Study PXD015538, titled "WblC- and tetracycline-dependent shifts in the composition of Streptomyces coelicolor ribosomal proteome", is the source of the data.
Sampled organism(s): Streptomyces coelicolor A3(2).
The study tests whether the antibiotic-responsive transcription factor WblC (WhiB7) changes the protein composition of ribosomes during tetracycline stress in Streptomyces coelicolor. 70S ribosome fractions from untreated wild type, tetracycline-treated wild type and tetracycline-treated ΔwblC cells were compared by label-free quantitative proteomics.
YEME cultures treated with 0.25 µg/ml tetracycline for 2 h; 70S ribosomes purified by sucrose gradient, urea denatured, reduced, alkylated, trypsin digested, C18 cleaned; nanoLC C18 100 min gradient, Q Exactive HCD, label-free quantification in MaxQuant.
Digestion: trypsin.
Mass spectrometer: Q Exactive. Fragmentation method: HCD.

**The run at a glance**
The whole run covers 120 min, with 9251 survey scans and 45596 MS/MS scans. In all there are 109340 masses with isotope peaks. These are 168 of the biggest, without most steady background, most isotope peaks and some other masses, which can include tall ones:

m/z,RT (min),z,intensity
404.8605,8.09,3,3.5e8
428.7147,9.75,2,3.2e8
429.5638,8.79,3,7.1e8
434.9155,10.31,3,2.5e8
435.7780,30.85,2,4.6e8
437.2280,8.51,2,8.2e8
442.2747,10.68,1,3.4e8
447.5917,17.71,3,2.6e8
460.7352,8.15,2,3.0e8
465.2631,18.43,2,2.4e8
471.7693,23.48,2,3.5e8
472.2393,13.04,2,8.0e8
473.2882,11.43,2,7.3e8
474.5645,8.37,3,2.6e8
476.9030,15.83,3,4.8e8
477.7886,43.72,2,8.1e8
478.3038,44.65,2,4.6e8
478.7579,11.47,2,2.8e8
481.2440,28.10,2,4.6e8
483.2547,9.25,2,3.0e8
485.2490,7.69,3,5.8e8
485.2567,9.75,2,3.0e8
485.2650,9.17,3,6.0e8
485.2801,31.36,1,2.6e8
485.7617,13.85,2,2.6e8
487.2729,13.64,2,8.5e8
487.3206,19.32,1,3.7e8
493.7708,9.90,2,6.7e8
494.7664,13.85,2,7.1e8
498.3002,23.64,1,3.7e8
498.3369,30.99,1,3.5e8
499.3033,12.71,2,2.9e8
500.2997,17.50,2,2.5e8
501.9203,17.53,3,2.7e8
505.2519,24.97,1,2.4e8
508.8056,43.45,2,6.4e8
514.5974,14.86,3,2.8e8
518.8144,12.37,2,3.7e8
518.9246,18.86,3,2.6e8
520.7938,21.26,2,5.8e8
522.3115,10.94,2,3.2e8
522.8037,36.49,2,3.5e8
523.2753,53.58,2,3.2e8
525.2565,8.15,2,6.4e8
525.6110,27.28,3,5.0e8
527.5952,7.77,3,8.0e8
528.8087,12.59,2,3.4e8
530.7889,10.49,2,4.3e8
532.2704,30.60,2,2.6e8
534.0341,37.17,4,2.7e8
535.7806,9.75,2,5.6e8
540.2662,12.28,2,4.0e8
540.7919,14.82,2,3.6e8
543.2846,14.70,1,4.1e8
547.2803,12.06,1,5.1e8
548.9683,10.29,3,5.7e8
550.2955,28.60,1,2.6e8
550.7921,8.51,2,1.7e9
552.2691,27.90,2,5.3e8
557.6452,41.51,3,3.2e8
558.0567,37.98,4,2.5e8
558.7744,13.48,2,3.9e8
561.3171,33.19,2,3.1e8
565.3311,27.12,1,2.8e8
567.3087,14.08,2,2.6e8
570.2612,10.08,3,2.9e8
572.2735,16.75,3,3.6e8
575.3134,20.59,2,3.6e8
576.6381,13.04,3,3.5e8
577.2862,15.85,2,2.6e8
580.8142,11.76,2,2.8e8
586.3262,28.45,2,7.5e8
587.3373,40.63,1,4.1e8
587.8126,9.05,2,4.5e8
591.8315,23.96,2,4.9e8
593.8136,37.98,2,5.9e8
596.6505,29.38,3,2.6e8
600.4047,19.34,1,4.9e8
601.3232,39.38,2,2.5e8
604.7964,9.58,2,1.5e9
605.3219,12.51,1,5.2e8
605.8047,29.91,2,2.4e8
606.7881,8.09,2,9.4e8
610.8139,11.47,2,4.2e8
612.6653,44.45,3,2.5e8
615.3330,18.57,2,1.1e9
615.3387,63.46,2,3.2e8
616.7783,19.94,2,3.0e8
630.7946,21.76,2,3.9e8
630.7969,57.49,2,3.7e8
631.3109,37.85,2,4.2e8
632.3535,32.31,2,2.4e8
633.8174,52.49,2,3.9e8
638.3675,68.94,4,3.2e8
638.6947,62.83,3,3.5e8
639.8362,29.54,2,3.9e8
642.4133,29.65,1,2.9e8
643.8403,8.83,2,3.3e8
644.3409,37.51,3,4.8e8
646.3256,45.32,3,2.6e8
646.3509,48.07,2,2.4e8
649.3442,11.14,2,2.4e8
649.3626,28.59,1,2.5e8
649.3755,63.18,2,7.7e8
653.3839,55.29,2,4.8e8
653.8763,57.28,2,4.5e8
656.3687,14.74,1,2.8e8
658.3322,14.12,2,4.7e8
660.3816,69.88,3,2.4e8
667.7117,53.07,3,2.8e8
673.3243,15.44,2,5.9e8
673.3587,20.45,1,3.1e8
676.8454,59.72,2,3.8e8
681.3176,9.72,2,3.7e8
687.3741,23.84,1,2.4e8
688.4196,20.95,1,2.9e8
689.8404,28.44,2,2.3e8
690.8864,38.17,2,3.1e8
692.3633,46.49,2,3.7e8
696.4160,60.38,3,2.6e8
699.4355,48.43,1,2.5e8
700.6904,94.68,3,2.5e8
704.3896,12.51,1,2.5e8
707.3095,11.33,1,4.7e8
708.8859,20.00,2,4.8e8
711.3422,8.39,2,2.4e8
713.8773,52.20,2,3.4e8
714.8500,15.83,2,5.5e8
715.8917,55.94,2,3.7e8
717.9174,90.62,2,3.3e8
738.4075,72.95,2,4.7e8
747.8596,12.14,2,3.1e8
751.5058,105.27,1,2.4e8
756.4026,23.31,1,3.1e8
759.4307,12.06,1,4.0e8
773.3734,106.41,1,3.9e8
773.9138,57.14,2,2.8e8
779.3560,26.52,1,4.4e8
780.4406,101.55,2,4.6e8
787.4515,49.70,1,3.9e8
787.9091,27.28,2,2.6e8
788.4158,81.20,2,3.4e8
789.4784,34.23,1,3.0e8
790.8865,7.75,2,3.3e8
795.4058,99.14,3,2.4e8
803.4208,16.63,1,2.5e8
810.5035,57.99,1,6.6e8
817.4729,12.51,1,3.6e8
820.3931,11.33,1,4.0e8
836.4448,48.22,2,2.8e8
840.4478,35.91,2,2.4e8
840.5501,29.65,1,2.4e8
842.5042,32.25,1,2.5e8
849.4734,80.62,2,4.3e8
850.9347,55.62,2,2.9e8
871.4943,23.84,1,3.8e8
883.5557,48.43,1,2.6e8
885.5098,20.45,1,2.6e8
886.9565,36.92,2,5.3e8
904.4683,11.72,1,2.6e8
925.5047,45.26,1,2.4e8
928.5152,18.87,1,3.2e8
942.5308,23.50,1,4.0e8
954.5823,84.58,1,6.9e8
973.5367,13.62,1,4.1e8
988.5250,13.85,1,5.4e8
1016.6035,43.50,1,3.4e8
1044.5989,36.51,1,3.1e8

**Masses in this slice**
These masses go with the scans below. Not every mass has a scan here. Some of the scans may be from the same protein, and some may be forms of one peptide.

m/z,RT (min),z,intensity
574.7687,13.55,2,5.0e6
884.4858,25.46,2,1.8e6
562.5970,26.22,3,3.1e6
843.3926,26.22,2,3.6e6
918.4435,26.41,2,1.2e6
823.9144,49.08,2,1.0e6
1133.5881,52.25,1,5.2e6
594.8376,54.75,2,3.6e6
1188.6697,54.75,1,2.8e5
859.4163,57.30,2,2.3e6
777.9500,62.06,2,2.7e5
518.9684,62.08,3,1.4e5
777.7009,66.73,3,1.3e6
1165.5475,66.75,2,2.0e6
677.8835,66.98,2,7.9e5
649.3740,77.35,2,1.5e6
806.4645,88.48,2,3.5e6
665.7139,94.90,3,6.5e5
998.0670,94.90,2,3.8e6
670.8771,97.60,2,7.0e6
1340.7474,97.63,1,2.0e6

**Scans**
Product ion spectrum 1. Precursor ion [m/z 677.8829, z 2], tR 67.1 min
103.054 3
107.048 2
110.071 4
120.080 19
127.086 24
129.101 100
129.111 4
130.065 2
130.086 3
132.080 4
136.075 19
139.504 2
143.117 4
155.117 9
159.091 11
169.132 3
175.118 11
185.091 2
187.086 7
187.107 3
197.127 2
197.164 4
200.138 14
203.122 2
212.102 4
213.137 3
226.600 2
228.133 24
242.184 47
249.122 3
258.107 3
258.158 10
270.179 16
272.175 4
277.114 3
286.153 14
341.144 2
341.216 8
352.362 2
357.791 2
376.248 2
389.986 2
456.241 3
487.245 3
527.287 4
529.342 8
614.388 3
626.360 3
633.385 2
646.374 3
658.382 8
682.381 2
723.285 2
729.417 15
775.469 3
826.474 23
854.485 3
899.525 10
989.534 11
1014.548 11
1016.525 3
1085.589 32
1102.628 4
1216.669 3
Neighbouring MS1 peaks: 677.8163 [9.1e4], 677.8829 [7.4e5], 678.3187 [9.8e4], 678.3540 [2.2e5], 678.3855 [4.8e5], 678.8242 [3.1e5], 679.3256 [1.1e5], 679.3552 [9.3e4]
ID: (+57.02)-VIADAVAEGLIAR (favoured)
Source protein: Small ribosomal subunit protein uS2 (rpsB, O31212), if the peptide is right
Fragment matches:
103.054 3 unassigned
107.048 2 unassigned
110.071 4 unassigned
120.080 19 unassigned
127.086 24 unassigned
129.101 100 a1
129.111 4 unassigned
130.065 2 unassigned
130.086 3 unassigned
132.080 4 unassigned
136.075 19 unassigned
139.504 2 unassigned
143.117 4 unassigned
155.117 9 unassigned
159.091 11 unassigned
169.132 3 unassigned
175.118 11 y1
185.091 2 unassigned
187.086 7 unassigned
187.107 3 unassigned
197.127 2 unassigned
197.164 4 unassigned
200.138 14 unassigned
203.122 2 unassigned
212.102 4 unassigned
213.137 3 unassigned
226.600 2 unassigned
228.133 24 unassigned
242.184 47 a2
249.122 3 unassigned
258.107 3 int. ADA
258.158 10 unassigned
270.179 16 b2
272.175 4 unassigned
277.114 3 unassigned
286.153 14 unassigned
341.144 2 unassigned
341.216 8 b3
352.362 2 unassigned
357.791 2 unassigned
376.248 2 unassigned
389.986 2 unassigned
456.241 3 b4
487.245 3 unassigned
527.287 4 b5
529.342 8 y5
614.388 3 unassigned
626.360 3 unassigned
633.385 2 unassigned
646.374 3 unassigned
658.382 8 y6
682.381 2 unassigned
723.285 2 unassigned
729.417 15 y7
775.469 3 unassigned
826.474 23 unassigned
854.485 3 unassigned
899.525 10 y9
989.534 11 unassigned
1014.548 11 y10
1016.525 3 unassigned
1085.589 32 y11
1102.628 4 unassigned
1216.669 3 unassigned

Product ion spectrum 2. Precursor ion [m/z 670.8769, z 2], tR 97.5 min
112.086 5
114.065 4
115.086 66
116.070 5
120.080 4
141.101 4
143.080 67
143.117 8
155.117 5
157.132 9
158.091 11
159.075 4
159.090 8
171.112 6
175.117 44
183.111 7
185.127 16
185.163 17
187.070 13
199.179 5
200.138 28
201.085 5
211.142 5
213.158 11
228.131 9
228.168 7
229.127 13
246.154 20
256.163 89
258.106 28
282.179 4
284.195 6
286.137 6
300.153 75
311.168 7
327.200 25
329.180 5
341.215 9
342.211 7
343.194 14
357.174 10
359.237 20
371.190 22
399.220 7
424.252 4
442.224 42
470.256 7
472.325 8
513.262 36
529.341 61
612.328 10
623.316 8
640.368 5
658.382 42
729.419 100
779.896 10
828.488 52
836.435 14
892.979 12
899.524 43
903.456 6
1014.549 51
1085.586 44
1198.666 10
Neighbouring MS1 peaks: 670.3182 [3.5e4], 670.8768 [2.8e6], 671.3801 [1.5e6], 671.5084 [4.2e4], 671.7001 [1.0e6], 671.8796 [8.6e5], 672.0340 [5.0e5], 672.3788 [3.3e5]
ID: (+43.01)-VIADAVAEGLIAR (probable)
Source protein: Small ribosomal subunit protein uS2 (rpsB, O31212)
Fragment matches:
112.086 5 immonium R-17
114.065 4 unassigned
115.086 66 a1
116.070 5 unassigned
120.080 4 unassigned
141.101 4 unassigned
143.080 67 b1
143.117 8 int. AV-28
155.117 5 unassigned
157.132 9 int. IA-28
158.091 11 y1-17
159.075 4 int. AD-28
159.090 8 unassigned
171.112 6 int. AV
175.117 44 y1
183.111 7 unassigned
185.127 16 int. IA
185.163 17 unassigned
187.070 13 int. AD
199.179 5 unassigned
200.138 28 unassigned
201.085 5 int. AE
211.142 5 unassigned
213.158 11 unassigned
228.131 9 unassigned
228.168 7 a2
229.127 13 y2-17
246.154 20 y2
256.163 89 b2
258.106 28 int. ADA
282.179 4 unassigned
284.195 6 int. GLI
286.137 6 int. DAV
300.153 75 int. IAD
311.168 7 unassigned
327.200 25 b3
329.180 5 unassigned
341.215 9 unassigned
342.211 7 y3-17
343.194 14 unassigned
357.174 10 int. ADAV
359.237 20 y3
371.190 22 int. IADA
399.220 7 unassigned
424.252 4 unassigned
442.224 42 b4
470.256 7 unassigned
472.325 8 y4
513.262 36 b5
529.341 61 y5
612.328 10 b6
623.316 8 unassigned
640.368 5 y6-18
658.382 42 y6
729.419 100 y7
779.896 10 unassigned
828.488 52 y8
836.435 14 unassigned
892.979 12 unassigned
899.524 43 y9
903.456 6 unassigned
1014.549 51 y10
1085.586 44 y11
1198.666 10 y12

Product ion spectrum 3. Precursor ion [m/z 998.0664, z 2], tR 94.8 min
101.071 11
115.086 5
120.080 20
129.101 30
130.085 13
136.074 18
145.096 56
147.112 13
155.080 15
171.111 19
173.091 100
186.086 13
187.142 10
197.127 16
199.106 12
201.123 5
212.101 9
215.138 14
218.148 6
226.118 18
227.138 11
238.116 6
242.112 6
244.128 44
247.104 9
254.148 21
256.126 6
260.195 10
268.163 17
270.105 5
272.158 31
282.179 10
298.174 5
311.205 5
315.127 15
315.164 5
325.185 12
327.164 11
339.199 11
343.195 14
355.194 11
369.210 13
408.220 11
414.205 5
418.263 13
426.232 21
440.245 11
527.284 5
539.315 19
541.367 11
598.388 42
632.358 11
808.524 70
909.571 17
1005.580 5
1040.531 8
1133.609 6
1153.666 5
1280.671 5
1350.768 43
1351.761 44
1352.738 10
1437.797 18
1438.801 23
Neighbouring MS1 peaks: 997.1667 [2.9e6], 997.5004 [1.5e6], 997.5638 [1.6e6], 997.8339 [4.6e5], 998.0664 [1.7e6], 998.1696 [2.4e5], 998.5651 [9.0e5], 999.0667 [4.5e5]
ID: TAVATLSPTGWTPIGPALLK picked at isotope +1 (secure)
Source protein: Secreted protein (SCO6225, O86590)
Fragment matches:
101.071 11 unassigned
115.086 5 unassigned
120.080 20 unassigned
129.101 30 y1-18
130.085 13 y1-17
136.074 18 unassigned
145.096 56 a2
147.112 13 y1
155.080 15 b2-18
171.111 19 int. AV
173.091 100 b2
186.086 13 unassigned
187.142 10 int. TL-28
197.127 16 int. TL-18
199.106 12 int. PT
201.123 5 int. LS
212.101 9 unassigned
215.138 14 int. TL
218.148 6 unassigned
226.118 18 int. GPA
227.138 11 unassigned
238.116 6 int. PTG-18
242.112 6 unassigned
244.128 44 unassigned
247.104 9 unassigned
254.148 21 b3-18
256.126 6 int. PTG
260.195 10 y2
268.163 17 int. PIG
270.105 5 unassigned
272.158 31 b3
282.179 10 int. PAL
298.174 5 int. LSP
311.205 5 unassigned
315.127 15 unassigned
315.164 5 unassigned
325.185 12 b4-18
327.164 11 unassigned
339.199 11 int. IGPA
343.195 14 b4
355.194 11 unassigned
369.210 13 int. TPIG
408.220 11 unassigned
414.205 5 unassigned
418.263 13 unassigned
426.232 21 b5-18
440.245 11 unassigned
527.284 5 unassigned
539.315 19 b6-18
541.367 11 y5
598.388 42 y6
632.358 11 unassigned
808.524 70 y8
909.571 17 y9
1005.580 5 unassigned
1040.531 8 unassigned
1133.609 6 unassigned
1153.666 5 unassigned
1280.671 5 unassigned
1350.768 43 y13
1351.761 44 y13 isotope
1352.738 10 unassigned
1437.797 18 y14
1438.801 23 y14 isotope

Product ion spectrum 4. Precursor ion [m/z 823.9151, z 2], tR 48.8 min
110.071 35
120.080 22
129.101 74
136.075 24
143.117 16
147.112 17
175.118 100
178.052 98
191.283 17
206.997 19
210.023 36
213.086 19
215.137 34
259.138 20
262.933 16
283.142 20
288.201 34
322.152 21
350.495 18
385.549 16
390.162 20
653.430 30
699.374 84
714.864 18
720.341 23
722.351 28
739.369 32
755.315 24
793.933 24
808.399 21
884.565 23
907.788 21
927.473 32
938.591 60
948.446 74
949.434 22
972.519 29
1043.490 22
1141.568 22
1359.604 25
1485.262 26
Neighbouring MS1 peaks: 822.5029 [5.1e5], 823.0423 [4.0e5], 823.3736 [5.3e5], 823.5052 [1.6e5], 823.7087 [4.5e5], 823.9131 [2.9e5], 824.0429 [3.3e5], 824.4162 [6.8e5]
ID: WYRVDVEPGQELR (probable)
Source protein: Secreted protein (SCO6225, O86590)
Fragment matches:
110.071 35 unassigned
120.080 22 unassigned
129.101 74 unassigned
136.075 24 immonium Y
143.117 16 unassigned
147.112 17 unassigned
175.118 100 y1
178.052 98 unassigned
191.283 17 unassigned
206.997 19 unassigned
210.023 36 unassigned
213.086 19 unassigned
215.137 34 unassigned
259.138 20 unassigned
262.933 16 unassigned
283.142 20 unassigned
288.201 34 y2
322.152 21 a2
350.495 18 unassigned
385.549 16 unassigned
390.162 20 unassigned
653.430 30 unassigned
699.374 84 y6
714.864 18 unassigned
720.341 23 b5
722.351 28 y12-17^2+
739.369 32 unassigned
755.315 24 unassigned
793.933 24 unassigned
808.399 21 unassigned
884.565 23 unassigned
907.788 21 unassigned
927.473 32 y8
938.591 60 unassigned
948.446 74 b7
949.434 22 unassigned
972.519 29 unassigned
1043.490 22 unassigned
1141.568 22 y10
1359.604 25 b11
1485.262 26 unassigned

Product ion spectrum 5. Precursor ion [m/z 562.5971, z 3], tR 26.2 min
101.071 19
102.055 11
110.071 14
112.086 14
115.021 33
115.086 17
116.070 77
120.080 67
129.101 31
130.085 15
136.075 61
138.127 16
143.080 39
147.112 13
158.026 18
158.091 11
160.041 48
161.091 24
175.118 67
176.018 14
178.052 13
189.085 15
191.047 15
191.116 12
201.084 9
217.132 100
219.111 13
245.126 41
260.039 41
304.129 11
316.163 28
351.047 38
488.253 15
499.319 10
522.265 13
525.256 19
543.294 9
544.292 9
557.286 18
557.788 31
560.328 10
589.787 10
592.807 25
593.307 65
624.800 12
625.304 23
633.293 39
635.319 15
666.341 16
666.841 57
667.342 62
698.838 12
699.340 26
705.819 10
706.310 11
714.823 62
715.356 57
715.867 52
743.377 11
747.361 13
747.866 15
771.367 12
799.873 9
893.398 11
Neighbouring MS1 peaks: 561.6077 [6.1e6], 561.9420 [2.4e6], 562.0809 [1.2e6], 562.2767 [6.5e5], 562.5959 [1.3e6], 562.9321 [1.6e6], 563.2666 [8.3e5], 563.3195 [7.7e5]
ID: SGLYTDREEFGQQR (secure)
Source protein: Secreted protein (SCO6225, O86590)
Fragment matches:
101.071 19 immonium Q
102.055 11 immonium E
110.071 14 unassigned
112.086 14 immonium R-17
115.021 33 unassigned
115.086 17 unassigned
116.070 77 unassigned
120.080 67 immonium F
129.101 31 unassigned
130.085 15 unassigned
136.075 61 immonium Y
138.127 16 unassigned
143.080 39 unassigned
147.112 13 unassigned
158.026 18 unassigned
158.091 11 y1-17
160.041 48 unassigned
161.091 24 unassigned
175.118 67 y1
176.018 14 unassigned
178.052 13 unassigned
189.085 15 unassigned
191.047 15 unassigned
191.116 12 unassigned
201.084 9 unassigned
217.132 100 unassigned
219.111 13 unassigned
245.126 41 unassigned
260.039 41 unassigned
304.129 11 unassigned
316.163 28 unassigned
351.047 38 unassigned
488.253 15 y4
499.319 10 unassigned
522.265 13 unassigned
525.256 19 y8^2+
543.294 9 unassigned
544.292 9 unassigned
557.286 18 unassigned
557.788 31 unassigned
560.328 10 unassigned
589.787 10 unassigned
592.807 25 unassigned
593.307 65 unassigned
624.800 12 unassigned
625.304 23 unassigned
633.293 39 y10^2+
635.319 15 y5
666.341 16 unassigned
666.841 57 unassigned
667.342 62 unassigned
698.838 12 unassigned
699.340 26 unassigned
705.819 10 y11-18^2+
706.310 11 y11-17^2+
714.823 62 y11^2+
715.356 57 unassigned
715.867 52 unassigned
743.377 11 unassigned
747.361 13 unassigned
747.866 15 unassigned
771.367 12 y12^2+
799.873 9 y13^2+
893.398 11 y7

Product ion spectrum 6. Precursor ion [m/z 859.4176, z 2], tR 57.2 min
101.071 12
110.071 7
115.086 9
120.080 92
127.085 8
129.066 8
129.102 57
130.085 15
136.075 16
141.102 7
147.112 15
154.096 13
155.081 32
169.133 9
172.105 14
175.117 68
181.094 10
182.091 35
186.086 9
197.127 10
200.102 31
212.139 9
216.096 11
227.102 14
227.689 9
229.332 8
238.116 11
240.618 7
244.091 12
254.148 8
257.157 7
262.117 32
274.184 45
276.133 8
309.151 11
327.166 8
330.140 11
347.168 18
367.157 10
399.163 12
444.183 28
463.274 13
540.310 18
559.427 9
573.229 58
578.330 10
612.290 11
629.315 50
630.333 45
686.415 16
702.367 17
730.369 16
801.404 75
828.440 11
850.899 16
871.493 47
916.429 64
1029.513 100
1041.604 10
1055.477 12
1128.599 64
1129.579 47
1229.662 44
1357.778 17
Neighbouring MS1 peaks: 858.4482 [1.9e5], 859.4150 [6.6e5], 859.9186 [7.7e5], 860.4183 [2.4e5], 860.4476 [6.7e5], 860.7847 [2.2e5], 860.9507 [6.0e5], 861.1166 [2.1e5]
ID: QAFNEVLDATPEEVR (secure)
Source protein: Secreted protein (SCO6225, O86590)
Fragment matches:
101.071 12 a1
110.071 7 unassigned
115.086 9 unassigned
120.080 92 immonium F
127.085 8 unassigned
129.066 8 unassigned
129.102 57 unassigned
130.085 15 unassigned
136.075 16 unassigned
141.102 7 unassigned
147.112 15 unassigned
154.096 13 unassigned
155.081 32 unassigned
169.133 9 unassigned
172.105 14 a2
175.117 68 y1
181.094 10 unassigned
182.091 35 b2-18
186.086 9 unassigned
197.127 10 unassigned
200.102 31 b2
212.139 9 unassigned
216.096 11 int. NE-28
227.102 14 int. PE
227.689 9 unassigned
229.332 8 unassigned
238.116 11 unassigned
240.618 7 unassigned
244.091 12 int. NE
254.148 8 unassigned
257.157 7 y2-17
262.117 32 int. FN
274.184 45 y2
276.133 8 unassigned
309.151 11 unassigned
327.166 8 unassigned
330.140 11 b3-17
347.168 18 b3
367.157 10 unassigned
399.163 12 unassigned
444.183 28 b4-17
463.274 13 unassigned
540.310 18 unassigned
559.427 9 unassigned
573.229 58 b5-17
578.330 10 unassigned
612.290 11 y5-17
629.315 50 y5
630.333 45 unassigned
686.415 16 unassigned
702.367 17 unassigned
730.369 16 y6
801.404 75 y7
828.440 11 unassigned
850.899 16 precursor-17^2+
871.493 47 unassigned
916.429 64 y8
1029.513 100 y9
1041.604 10 unassigned
1055.477 12 unassigned
1128.599 64 y10
1129.579 47 unassigned
1229.662 44 unassigned
1357.778 17 unassigned

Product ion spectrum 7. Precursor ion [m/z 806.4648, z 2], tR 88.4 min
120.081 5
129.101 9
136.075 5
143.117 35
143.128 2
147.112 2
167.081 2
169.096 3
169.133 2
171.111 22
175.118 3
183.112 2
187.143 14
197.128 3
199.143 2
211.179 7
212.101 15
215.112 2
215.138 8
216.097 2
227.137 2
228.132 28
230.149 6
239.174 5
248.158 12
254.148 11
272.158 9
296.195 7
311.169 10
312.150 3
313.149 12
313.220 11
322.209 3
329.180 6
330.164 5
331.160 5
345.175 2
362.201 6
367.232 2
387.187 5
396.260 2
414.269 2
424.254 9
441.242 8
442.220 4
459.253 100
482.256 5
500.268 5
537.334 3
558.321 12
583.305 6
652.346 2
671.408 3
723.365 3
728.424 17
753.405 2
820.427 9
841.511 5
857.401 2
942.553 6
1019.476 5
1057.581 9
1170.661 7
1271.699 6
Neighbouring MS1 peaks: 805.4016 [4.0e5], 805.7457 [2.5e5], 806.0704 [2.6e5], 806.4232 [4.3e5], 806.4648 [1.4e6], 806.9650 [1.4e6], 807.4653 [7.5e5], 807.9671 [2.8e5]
ID: GIGLTIDTLGLVPNTK (secure)
Source protein: Secreted protein (SCO6225, O86590)
Fragment matches:
120.081 5 unassigned
129.101 9 y1-18
136.075 5 unassigned
143.117 35 a2
143.128 2 unassigned
147.112 2 y1
167.081 2 unassigned
169.096 3 unassigned
169.133 2 int. VP-28
171.111 22 b2
175.118 3 unassigned
183.112 2 unassigned
187.143 14 int. LT-28
197.128 3 int. VP
199.143 2 unassigned
211.179 7 unassigned
212.101 15 int. PN
215.112 2 unassigned
215.138 8 int. LT
216.097 2 int. NT
227.137 2 unassigned
228.132 28 b3
230.149 6 y2-18
239.174 5 unassigned
248.158 12 y2
254.148 11 int. GLT-18
272.158 9 int. GLT
296.195 7 unassigned
311.169 10 int. VPN
312.150 3 unassigned
313.149 12 int. PNT
313.220 11 unassigned
322.209 3 unassigned
329.180 6 unassigned
330.164 5 int. TID
331.160 5 unassigned
345.175 2 y3-17
362.201 6 y3
367.232 2 int. GLVP
387.187 5 int. DTLG
396.260 2 unassigned
414.269 2 unassigned
424.254 9 b5-18
441.242 8 y4-18
442.220 4 unassigned
459.253 100 y4
482.256 5 unassigned
500.268 5 unassigned
537.334 3 b6-18
558.321 12 y5
583.305 6 unassigned
652.346 2 unassigned
671.408 3 y6
723.365 3 unassigned
728.424 17 y7
753.405 2 b8-18
820.427 9 unassigned
841.511 5 y8
857.401 2 unassigned
942.553 6 y9
1019.476 5 unassigned
1057.581 9 y10
1170.661 7 y11
1271.699 6 y12

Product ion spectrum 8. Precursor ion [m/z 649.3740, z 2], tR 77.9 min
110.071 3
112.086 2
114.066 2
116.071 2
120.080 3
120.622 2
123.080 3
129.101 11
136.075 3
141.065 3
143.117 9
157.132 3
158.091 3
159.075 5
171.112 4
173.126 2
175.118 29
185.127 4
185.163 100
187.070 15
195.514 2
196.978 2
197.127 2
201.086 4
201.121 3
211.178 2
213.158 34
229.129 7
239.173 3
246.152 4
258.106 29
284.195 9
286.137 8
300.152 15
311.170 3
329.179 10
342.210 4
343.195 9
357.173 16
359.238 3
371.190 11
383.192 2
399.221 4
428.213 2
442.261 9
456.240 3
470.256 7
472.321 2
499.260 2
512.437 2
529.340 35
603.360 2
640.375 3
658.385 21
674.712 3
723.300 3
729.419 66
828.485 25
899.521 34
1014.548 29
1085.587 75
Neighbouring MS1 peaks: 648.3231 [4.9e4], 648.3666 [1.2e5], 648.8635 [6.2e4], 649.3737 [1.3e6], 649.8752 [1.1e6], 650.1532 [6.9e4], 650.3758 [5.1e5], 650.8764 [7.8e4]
Relative to scan 2, this peptide measures about 43.01 Da lighter. The peaks in common include scan 2's y4, y5, y6, y7, y8, y9, y10 and y11. Shifted by that mass: scan 2's b2 to 213.158, b3 to 284.195, b4 to 399.221, b5 to 470.256.
ID: VIADAVAEGLIAR (secure)
Source protein: Small ribosomal subunit protein uS2 (rpsB, O31212)
Fragment matches:
110.071 3 unassigned
112.086 2 immonium R-17
114.066 2 unassigned
116.071 2 unassigned
120.080 3 unassigned
120.622 2 unassigned
123.080 3 unassigned
129.101 11 unassigned
136.075 3 unassigned
141.065 3 unassigned
143.117 9 int. AV-28
157.132 3 int. IA-28
158.091 3 y1-17
159.075 5 int. AD-28
171.112 4 int. AV
173.126 2 unassigned
175.118 29 y1
185.127 4 int. IA
185.163 100 a2
187.070 15 int. AD
195.514 2 unassigned
196.978 2 unassigned
197.127 2 unassigned
201.086 4 int. AE
201.121 3 unassigned
211.178 2 unassigned
213.158 34 b2
229.129 7 y2-17
239.173 3 unassigned
246.152 4 y2
258.106 29 int. ADA
284.195 9 b3
286.137 8 int. DAV
300.152 15 int. IAD
311.170 3 unassigned
329.179 10 unassigned
342.210 4 y3-17
343.195 9 unassigned
357.173 16 int. ADAV
359.238 3 y3
371.190 11 int. IADA
383.192 2 unassigned
399.221 4 b4
428.213 2 unassigned
442.261 9 a5
456.240 3 unassigned
470.256 7 b5
472.321 2 y4
499.260 2 y10-17^2+
512.437 2 unassigned
529.340 35 y5
603.360 2 unassigned
640.375 3 precursor-18^2+
658.385 21 y6
674.712 3 unassigned
723.300 3 unassigned
729.419 66 y7
828.485 25 y8
899.521 34 y9
1014.548 29 y10
1085.587 75 y11

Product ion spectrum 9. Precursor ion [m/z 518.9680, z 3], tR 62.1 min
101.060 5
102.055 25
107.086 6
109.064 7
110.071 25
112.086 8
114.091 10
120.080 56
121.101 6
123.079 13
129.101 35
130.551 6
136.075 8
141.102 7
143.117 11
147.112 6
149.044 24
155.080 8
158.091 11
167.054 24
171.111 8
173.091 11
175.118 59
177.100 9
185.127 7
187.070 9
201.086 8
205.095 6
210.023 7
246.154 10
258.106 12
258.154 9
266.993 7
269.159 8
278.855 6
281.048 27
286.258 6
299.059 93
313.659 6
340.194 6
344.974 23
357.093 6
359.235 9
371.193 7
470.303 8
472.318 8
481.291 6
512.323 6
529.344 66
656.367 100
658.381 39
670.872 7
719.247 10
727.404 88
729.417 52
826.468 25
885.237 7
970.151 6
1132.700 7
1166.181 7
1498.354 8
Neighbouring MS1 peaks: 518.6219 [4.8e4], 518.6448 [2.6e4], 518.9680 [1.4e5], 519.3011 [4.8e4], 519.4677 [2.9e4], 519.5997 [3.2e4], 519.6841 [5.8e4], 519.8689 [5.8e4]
Relative to scan 8, this peptide measures about 257.15 Da heavier. Recurring here: that scan's y1, y2, y3, y4, y5, y6 and y7. Moved by the same mass: scan 8's b2 to 470.303 (b4 here), b4 to 656.367 (b6 here), b5 to 727.404 (b7 here).
ID: TRVIADAVAEGLIAR (secure)
Source protein: Small ribosomal subunit protein uS2 (rpsB, O31212)
Fragment matches:
101.060 5 unassigned
102.055 25 immonium E
107.086 6 unassigned
109.064 7 unassigned
110.071 25 unassigned
112.086 8 immonium R-17
114.091 10 unassigned
120.080 56 unassigned
121.101 6 unassigned
123.079 13 unassigned
129.101 35 unassigned
130.551 6 unassigned
136.075 8 unassigned
141.102 7 unassigned
143.117 11 int. AV-28
147.112 6 unassigned
149.044 24 unassigned
155.080 8 unassigned
158.091 11 y1-17
167.054 24 unassigned
171.111 8 int. AV
173.091 11 int. AE-28
175.118 59 y1
177.100 9 unassigned
185.127 7 int. IA
187.070 9 int. AD
201.086 8 int. AE
205.095 6 unassigned
210.023 7 unassigned
246.154 10 y2
258.106 12 int. ADA
258.154 9 b2
266.993 7 unassigned
269.159 8 unassigned
278.855 6 unassigned
281.048 27 unassigned
286.258 6 unassigned
299.059 93 unassigned
313.659 6 unassigned
340.194 6 b3-17
344.974 23 unassigned
357.093 6 unassigned
359.235 9 y3
371.193 7 unassigned
470.303 8 b4
472.318 8 y4
481.291 6 unassigned
512.323 6 unassigned
529.344 66 y5
656.367 100 b6
658.381 39 y6
670.872 7 unassigned
719.247 10 unassigned
727.404 88 b7
729.417 52 y7
826.468 25 b8
885.237 7 unassigned
970.151 6 unassigned
1132.700 7 unassigned
1166.181 7 unassigned
1498.354 8 unassigned

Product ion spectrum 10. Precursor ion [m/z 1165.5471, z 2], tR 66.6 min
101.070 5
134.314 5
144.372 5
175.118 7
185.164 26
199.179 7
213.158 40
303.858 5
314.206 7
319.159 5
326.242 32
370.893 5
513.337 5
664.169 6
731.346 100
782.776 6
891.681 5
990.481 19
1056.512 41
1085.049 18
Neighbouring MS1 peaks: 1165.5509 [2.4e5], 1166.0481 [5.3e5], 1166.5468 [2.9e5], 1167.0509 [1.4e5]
ID: IVLISDGEDTC(+57.02)APLDPC(+57.02)EVAR (probable)
Source protein: Secreted protein (SCO6225, O86590)
Fragment matches:
101.070 5 unassigned
134.314 5 unassigned
144.372 5 unassigned
175.118 7 y1
185.164 26 a2
199.179 7 unassigned
213.158 40 b2
303.858 5 unassigned
314.206 7 int. LIS
319.159 5 unassigned
326.242 32 b3
370.893 5 unassigned
513.337 5 unassigned
664.169 6 unassigned
731.346 100 y6
782.776 6 unassigned
891.681 5 unassigned
990.481 19 unassigned
1056.512 41 y9
1085.049 18 unassigned

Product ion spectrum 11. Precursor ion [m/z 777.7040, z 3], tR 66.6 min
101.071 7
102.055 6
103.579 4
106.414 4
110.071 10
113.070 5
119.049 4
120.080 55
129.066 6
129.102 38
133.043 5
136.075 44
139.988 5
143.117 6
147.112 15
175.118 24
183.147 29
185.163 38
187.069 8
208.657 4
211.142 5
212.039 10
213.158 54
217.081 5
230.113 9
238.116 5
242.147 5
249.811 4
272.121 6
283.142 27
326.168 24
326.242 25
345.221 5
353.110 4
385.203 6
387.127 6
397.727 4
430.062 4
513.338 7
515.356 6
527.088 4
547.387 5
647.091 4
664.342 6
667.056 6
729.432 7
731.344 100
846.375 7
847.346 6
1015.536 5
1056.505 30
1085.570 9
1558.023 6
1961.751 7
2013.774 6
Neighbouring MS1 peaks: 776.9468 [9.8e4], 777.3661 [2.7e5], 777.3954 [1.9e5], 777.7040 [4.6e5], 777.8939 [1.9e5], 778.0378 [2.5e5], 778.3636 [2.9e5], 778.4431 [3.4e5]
ID: IVLISDGEDTC(+57.02)APLDPC(+57.02)EVAR picked at isotope +1 (probable)
Source protein: Secreted protein (SCO6225, O86590)
Fragment matches:
101.071 7 unassigned
102.055 6 immonium E
103.579 4 unassigned
106.414 4 unassigned
110.071 10 unassigned
113.070 5 unassigned
119.049 4 unassigned
120.080 55 unassigned
129.066 6 unassigned
129.102 38 unassigned
133.043 5 immonium C(cam)
136.075 44 unassigned
139.988 5 unassigned
143.117 6 unassigned
147.112 15 unassigned
175.118 24 y1
183.147 29 unassigned
185.163 38 a2
187.069 8 unassigned
208.657 4 unassigned
211.142 5 unassigned
212.039 10 unassigned
213.158 54 b2
217.081 5 unassigned
230.113 9 unassigned
238.116 5 unassigned
242.147 5 unassigned
249.811 4 unassigned
272.121 6 unassigned
283.142 27 unassigned
326.168 24 int. PLD
326.242 25 b3
345.221 5 y3
353.110 4 unassigned
385.203 6 unassigned
387.127 6 int. PC(+57.02)E
397.727 4 unassigned
430.062 4 unassigned
513.338 7 unassigned
515.356 6 unassigned
527.088 4 unassigned
547.387 5 unassigned
647.091 4 unassigned
664.342 6 unassigned
667.056 6 unassigned
729.432 7 unassigned
731.344 100 y6
846.375 7 y7
847.346 6 unassigned
1015.536 5 unassigned
1056.505 30 y9
1085.570 9 unassigned
1558.023 6 unassigned
1961.751 7 unassigned
2013.774 6 unassigned

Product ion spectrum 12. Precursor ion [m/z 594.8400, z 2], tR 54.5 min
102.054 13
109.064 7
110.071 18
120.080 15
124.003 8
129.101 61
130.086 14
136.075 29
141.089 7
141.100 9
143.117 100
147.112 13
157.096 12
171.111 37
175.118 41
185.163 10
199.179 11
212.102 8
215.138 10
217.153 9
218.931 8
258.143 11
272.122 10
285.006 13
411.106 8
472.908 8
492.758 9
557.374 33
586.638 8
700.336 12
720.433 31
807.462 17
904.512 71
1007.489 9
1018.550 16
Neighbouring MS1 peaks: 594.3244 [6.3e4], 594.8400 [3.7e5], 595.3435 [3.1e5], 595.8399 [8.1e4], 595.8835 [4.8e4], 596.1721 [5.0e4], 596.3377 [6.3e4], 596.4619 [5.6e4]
ID: AVNPSYGVLLR (probable)
Source protein: Secreted protein (SCO6225, O86590)
Fragment matches:
102.054 13 unassigned
109.064 7 unassigned
110.071 18 unassigned
120.080 15 unassigned
124.003 8 unassigned
129.101 61 int. GV-28
130.086 14 unassigned
136.075 29 immonium Y
141.089 7 unassigned
141.100 9 unassigned
143.117 100 a2
147.112 13 unassigned
157.096 12 int. GV
171.111 37 b2
175.118 41 y1
185.163 10 unassigned
199.179 11 unassigned
212.102 8 int. NP
215.138 10 unassigned
217.153 9 unassigned
218.931 8 unassigned
258.143 11 unassigned
272.122 10 unassigned
285.006 13 unassigned
411.106 8 unassigned
472.908 8 unassigned
492.758 9 unassigned
557.374 33 y5
586.638 8 unassigned
700.336 12 unassigned
720.433 31 y6
807.462 17 y7
904.512 71 y8
1007.489 9 unassigned
1018.550 16 y9

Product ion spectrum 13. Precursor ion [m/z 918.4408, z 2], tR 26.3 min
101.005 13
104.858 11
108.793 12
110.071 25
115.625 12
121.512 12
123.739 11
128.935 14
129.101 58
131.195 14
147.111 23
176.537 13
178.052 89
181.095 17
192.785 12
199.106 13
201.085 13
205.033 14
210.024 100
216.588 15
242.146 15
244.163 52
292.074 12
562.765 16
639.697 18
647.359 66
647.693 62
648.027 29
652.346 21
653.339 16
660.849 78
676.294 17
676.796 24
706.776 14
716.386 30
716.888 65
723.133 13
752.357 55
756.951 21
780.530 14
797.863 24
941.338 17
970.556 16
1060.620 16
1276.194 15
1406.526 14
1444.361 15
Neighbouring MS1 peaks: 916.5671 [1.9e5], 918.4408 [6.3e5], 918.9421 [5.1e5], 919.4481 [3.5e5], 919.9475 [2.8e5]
ID: no confident match

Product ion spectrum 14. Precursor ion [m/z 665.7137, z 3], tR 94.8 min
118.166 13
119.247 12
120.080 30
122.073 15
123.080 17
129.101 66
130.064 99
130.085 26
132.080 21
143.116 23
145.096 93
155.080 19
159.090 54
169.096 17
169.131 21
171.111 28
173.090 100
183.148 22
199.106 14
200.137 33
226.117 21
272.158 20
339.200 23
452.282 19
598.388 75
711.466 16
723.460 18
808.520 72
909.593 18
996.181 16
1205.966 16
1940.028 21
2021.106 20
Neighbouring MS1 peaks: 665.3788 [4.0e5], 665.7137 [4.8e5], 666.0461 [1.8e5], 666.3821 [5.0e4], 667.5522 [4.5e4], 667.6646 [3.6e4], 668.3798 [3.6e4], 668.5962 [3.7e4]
ID: TAVATLSPTGWTPIGPALLK picked at isotope +1 (probable)
Source protein: Secreted protein (SCO6225, O86590)
Fragment matches:
118.166 13 unassigned
119.247 12 unassigned
120.080 30 unassigned
122.073 15 unassigned
123.080 17 unassigned
129.101 66 y1-18
130.064 99 unassigned
130.085 26 y1-17
132.080 21 unassigned
143.116 23 int. AV-28
145.096 93 a2
155.080 19 b2-18
159.090 54 immonium W
169.096 17 int. PA
169.131 21 unassigned
171.111 28 int. AV
173.090 100 b2
183.148 22 unassigned
199.106 14 int. PT
200.137 33 unassigned
226.117 21 int. GPA
272.158 20 b3
339.200 23 int. IGPA
452.282 19 unassigned
598.388 75 y6
711.466 16 y7
723.460 18 unassigned
808.520 72 y8
909.593 18 unassigned
996.181 16 unassigned
1205.966 16 unassigned
1940.028 21 unassigned
2021.106 20 unassigned

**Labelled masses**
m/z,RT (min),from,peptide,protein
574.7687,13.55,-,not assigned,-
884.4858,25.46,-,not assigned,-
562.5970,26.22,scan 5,SGLYTDREEFGQQR,Secreted protein (O86590)
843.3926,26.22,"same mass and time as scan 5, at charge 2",SGLYTDREEFGQQR,Secreted protein (O86590)
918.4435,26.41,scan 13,not assigned,-
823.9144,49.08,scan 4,WYRVDVEPGQELR,Secreted protein (O86590)
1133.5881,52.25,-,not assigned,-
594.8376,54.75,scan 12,AVNPSYGVLLR,Secreted protein (O86590)
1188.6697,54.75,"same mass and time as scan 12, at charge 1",AVNPSYGVLLR,Secreted protein (O86590)
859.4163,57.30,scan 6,QAFNEVLDATPEEVR,Secreted protein (O86590)
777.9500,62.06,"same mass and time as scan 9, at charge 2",TRVIADAVAEGLIAR,rpsB
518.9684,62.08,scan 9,TRVIADAVAEGLIAR,rpsB
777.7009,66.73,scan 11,IVLISDGEDTC(+57.02)APLDPC(+57.02)EVAR picked at isotope +1,Secreted protein (O86590)
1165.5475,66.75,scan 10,IVLISDGEDTC(+57.02)APLDPC(+57.02)EVAR,Secreted protein (O86590)
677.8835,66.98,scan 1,(+57.02)-VIADAVAEGLIAR (uncertain),"rpsB, if the peptide is right"
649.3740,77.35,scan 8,VIADAVAEGLIAR,rpsB
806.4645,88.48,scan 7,GIGLTIDTLGLVPNTK,Secreted protein (O86590)
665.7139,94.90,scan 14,TAVATLSPTGWTPIGPALLK picked at isotope +1,Secreted protein (O86590)
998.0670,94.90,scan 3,TAVATLSPTGWTPIGPALLK picked at isotope +1,Secreted protein (O86590)
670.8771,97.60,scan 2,(+43.01)-VIADAVAEGLIAR,rpsB
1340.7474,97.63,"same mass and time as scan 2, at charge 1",(+43.01)-VIADAVAEGLIAR,rpsB

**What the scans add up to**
- Scans 2, 8 and 9: 2 peptides of Small ribosomal subunit protein uS2 (rpsB, O31212). These scans cover residues 215-229 of its 310 residues. Scan 1 may belong here too.
- Scans 3, 4, 5, 6, 7, 10, 11, 12 and 14: 7 peptides of Secreted protein (SCO6225, O86590). These scans cover residues 67-81, 119-138, 152-172, 178-193, 253-279 and 289-299 of its 421 residues.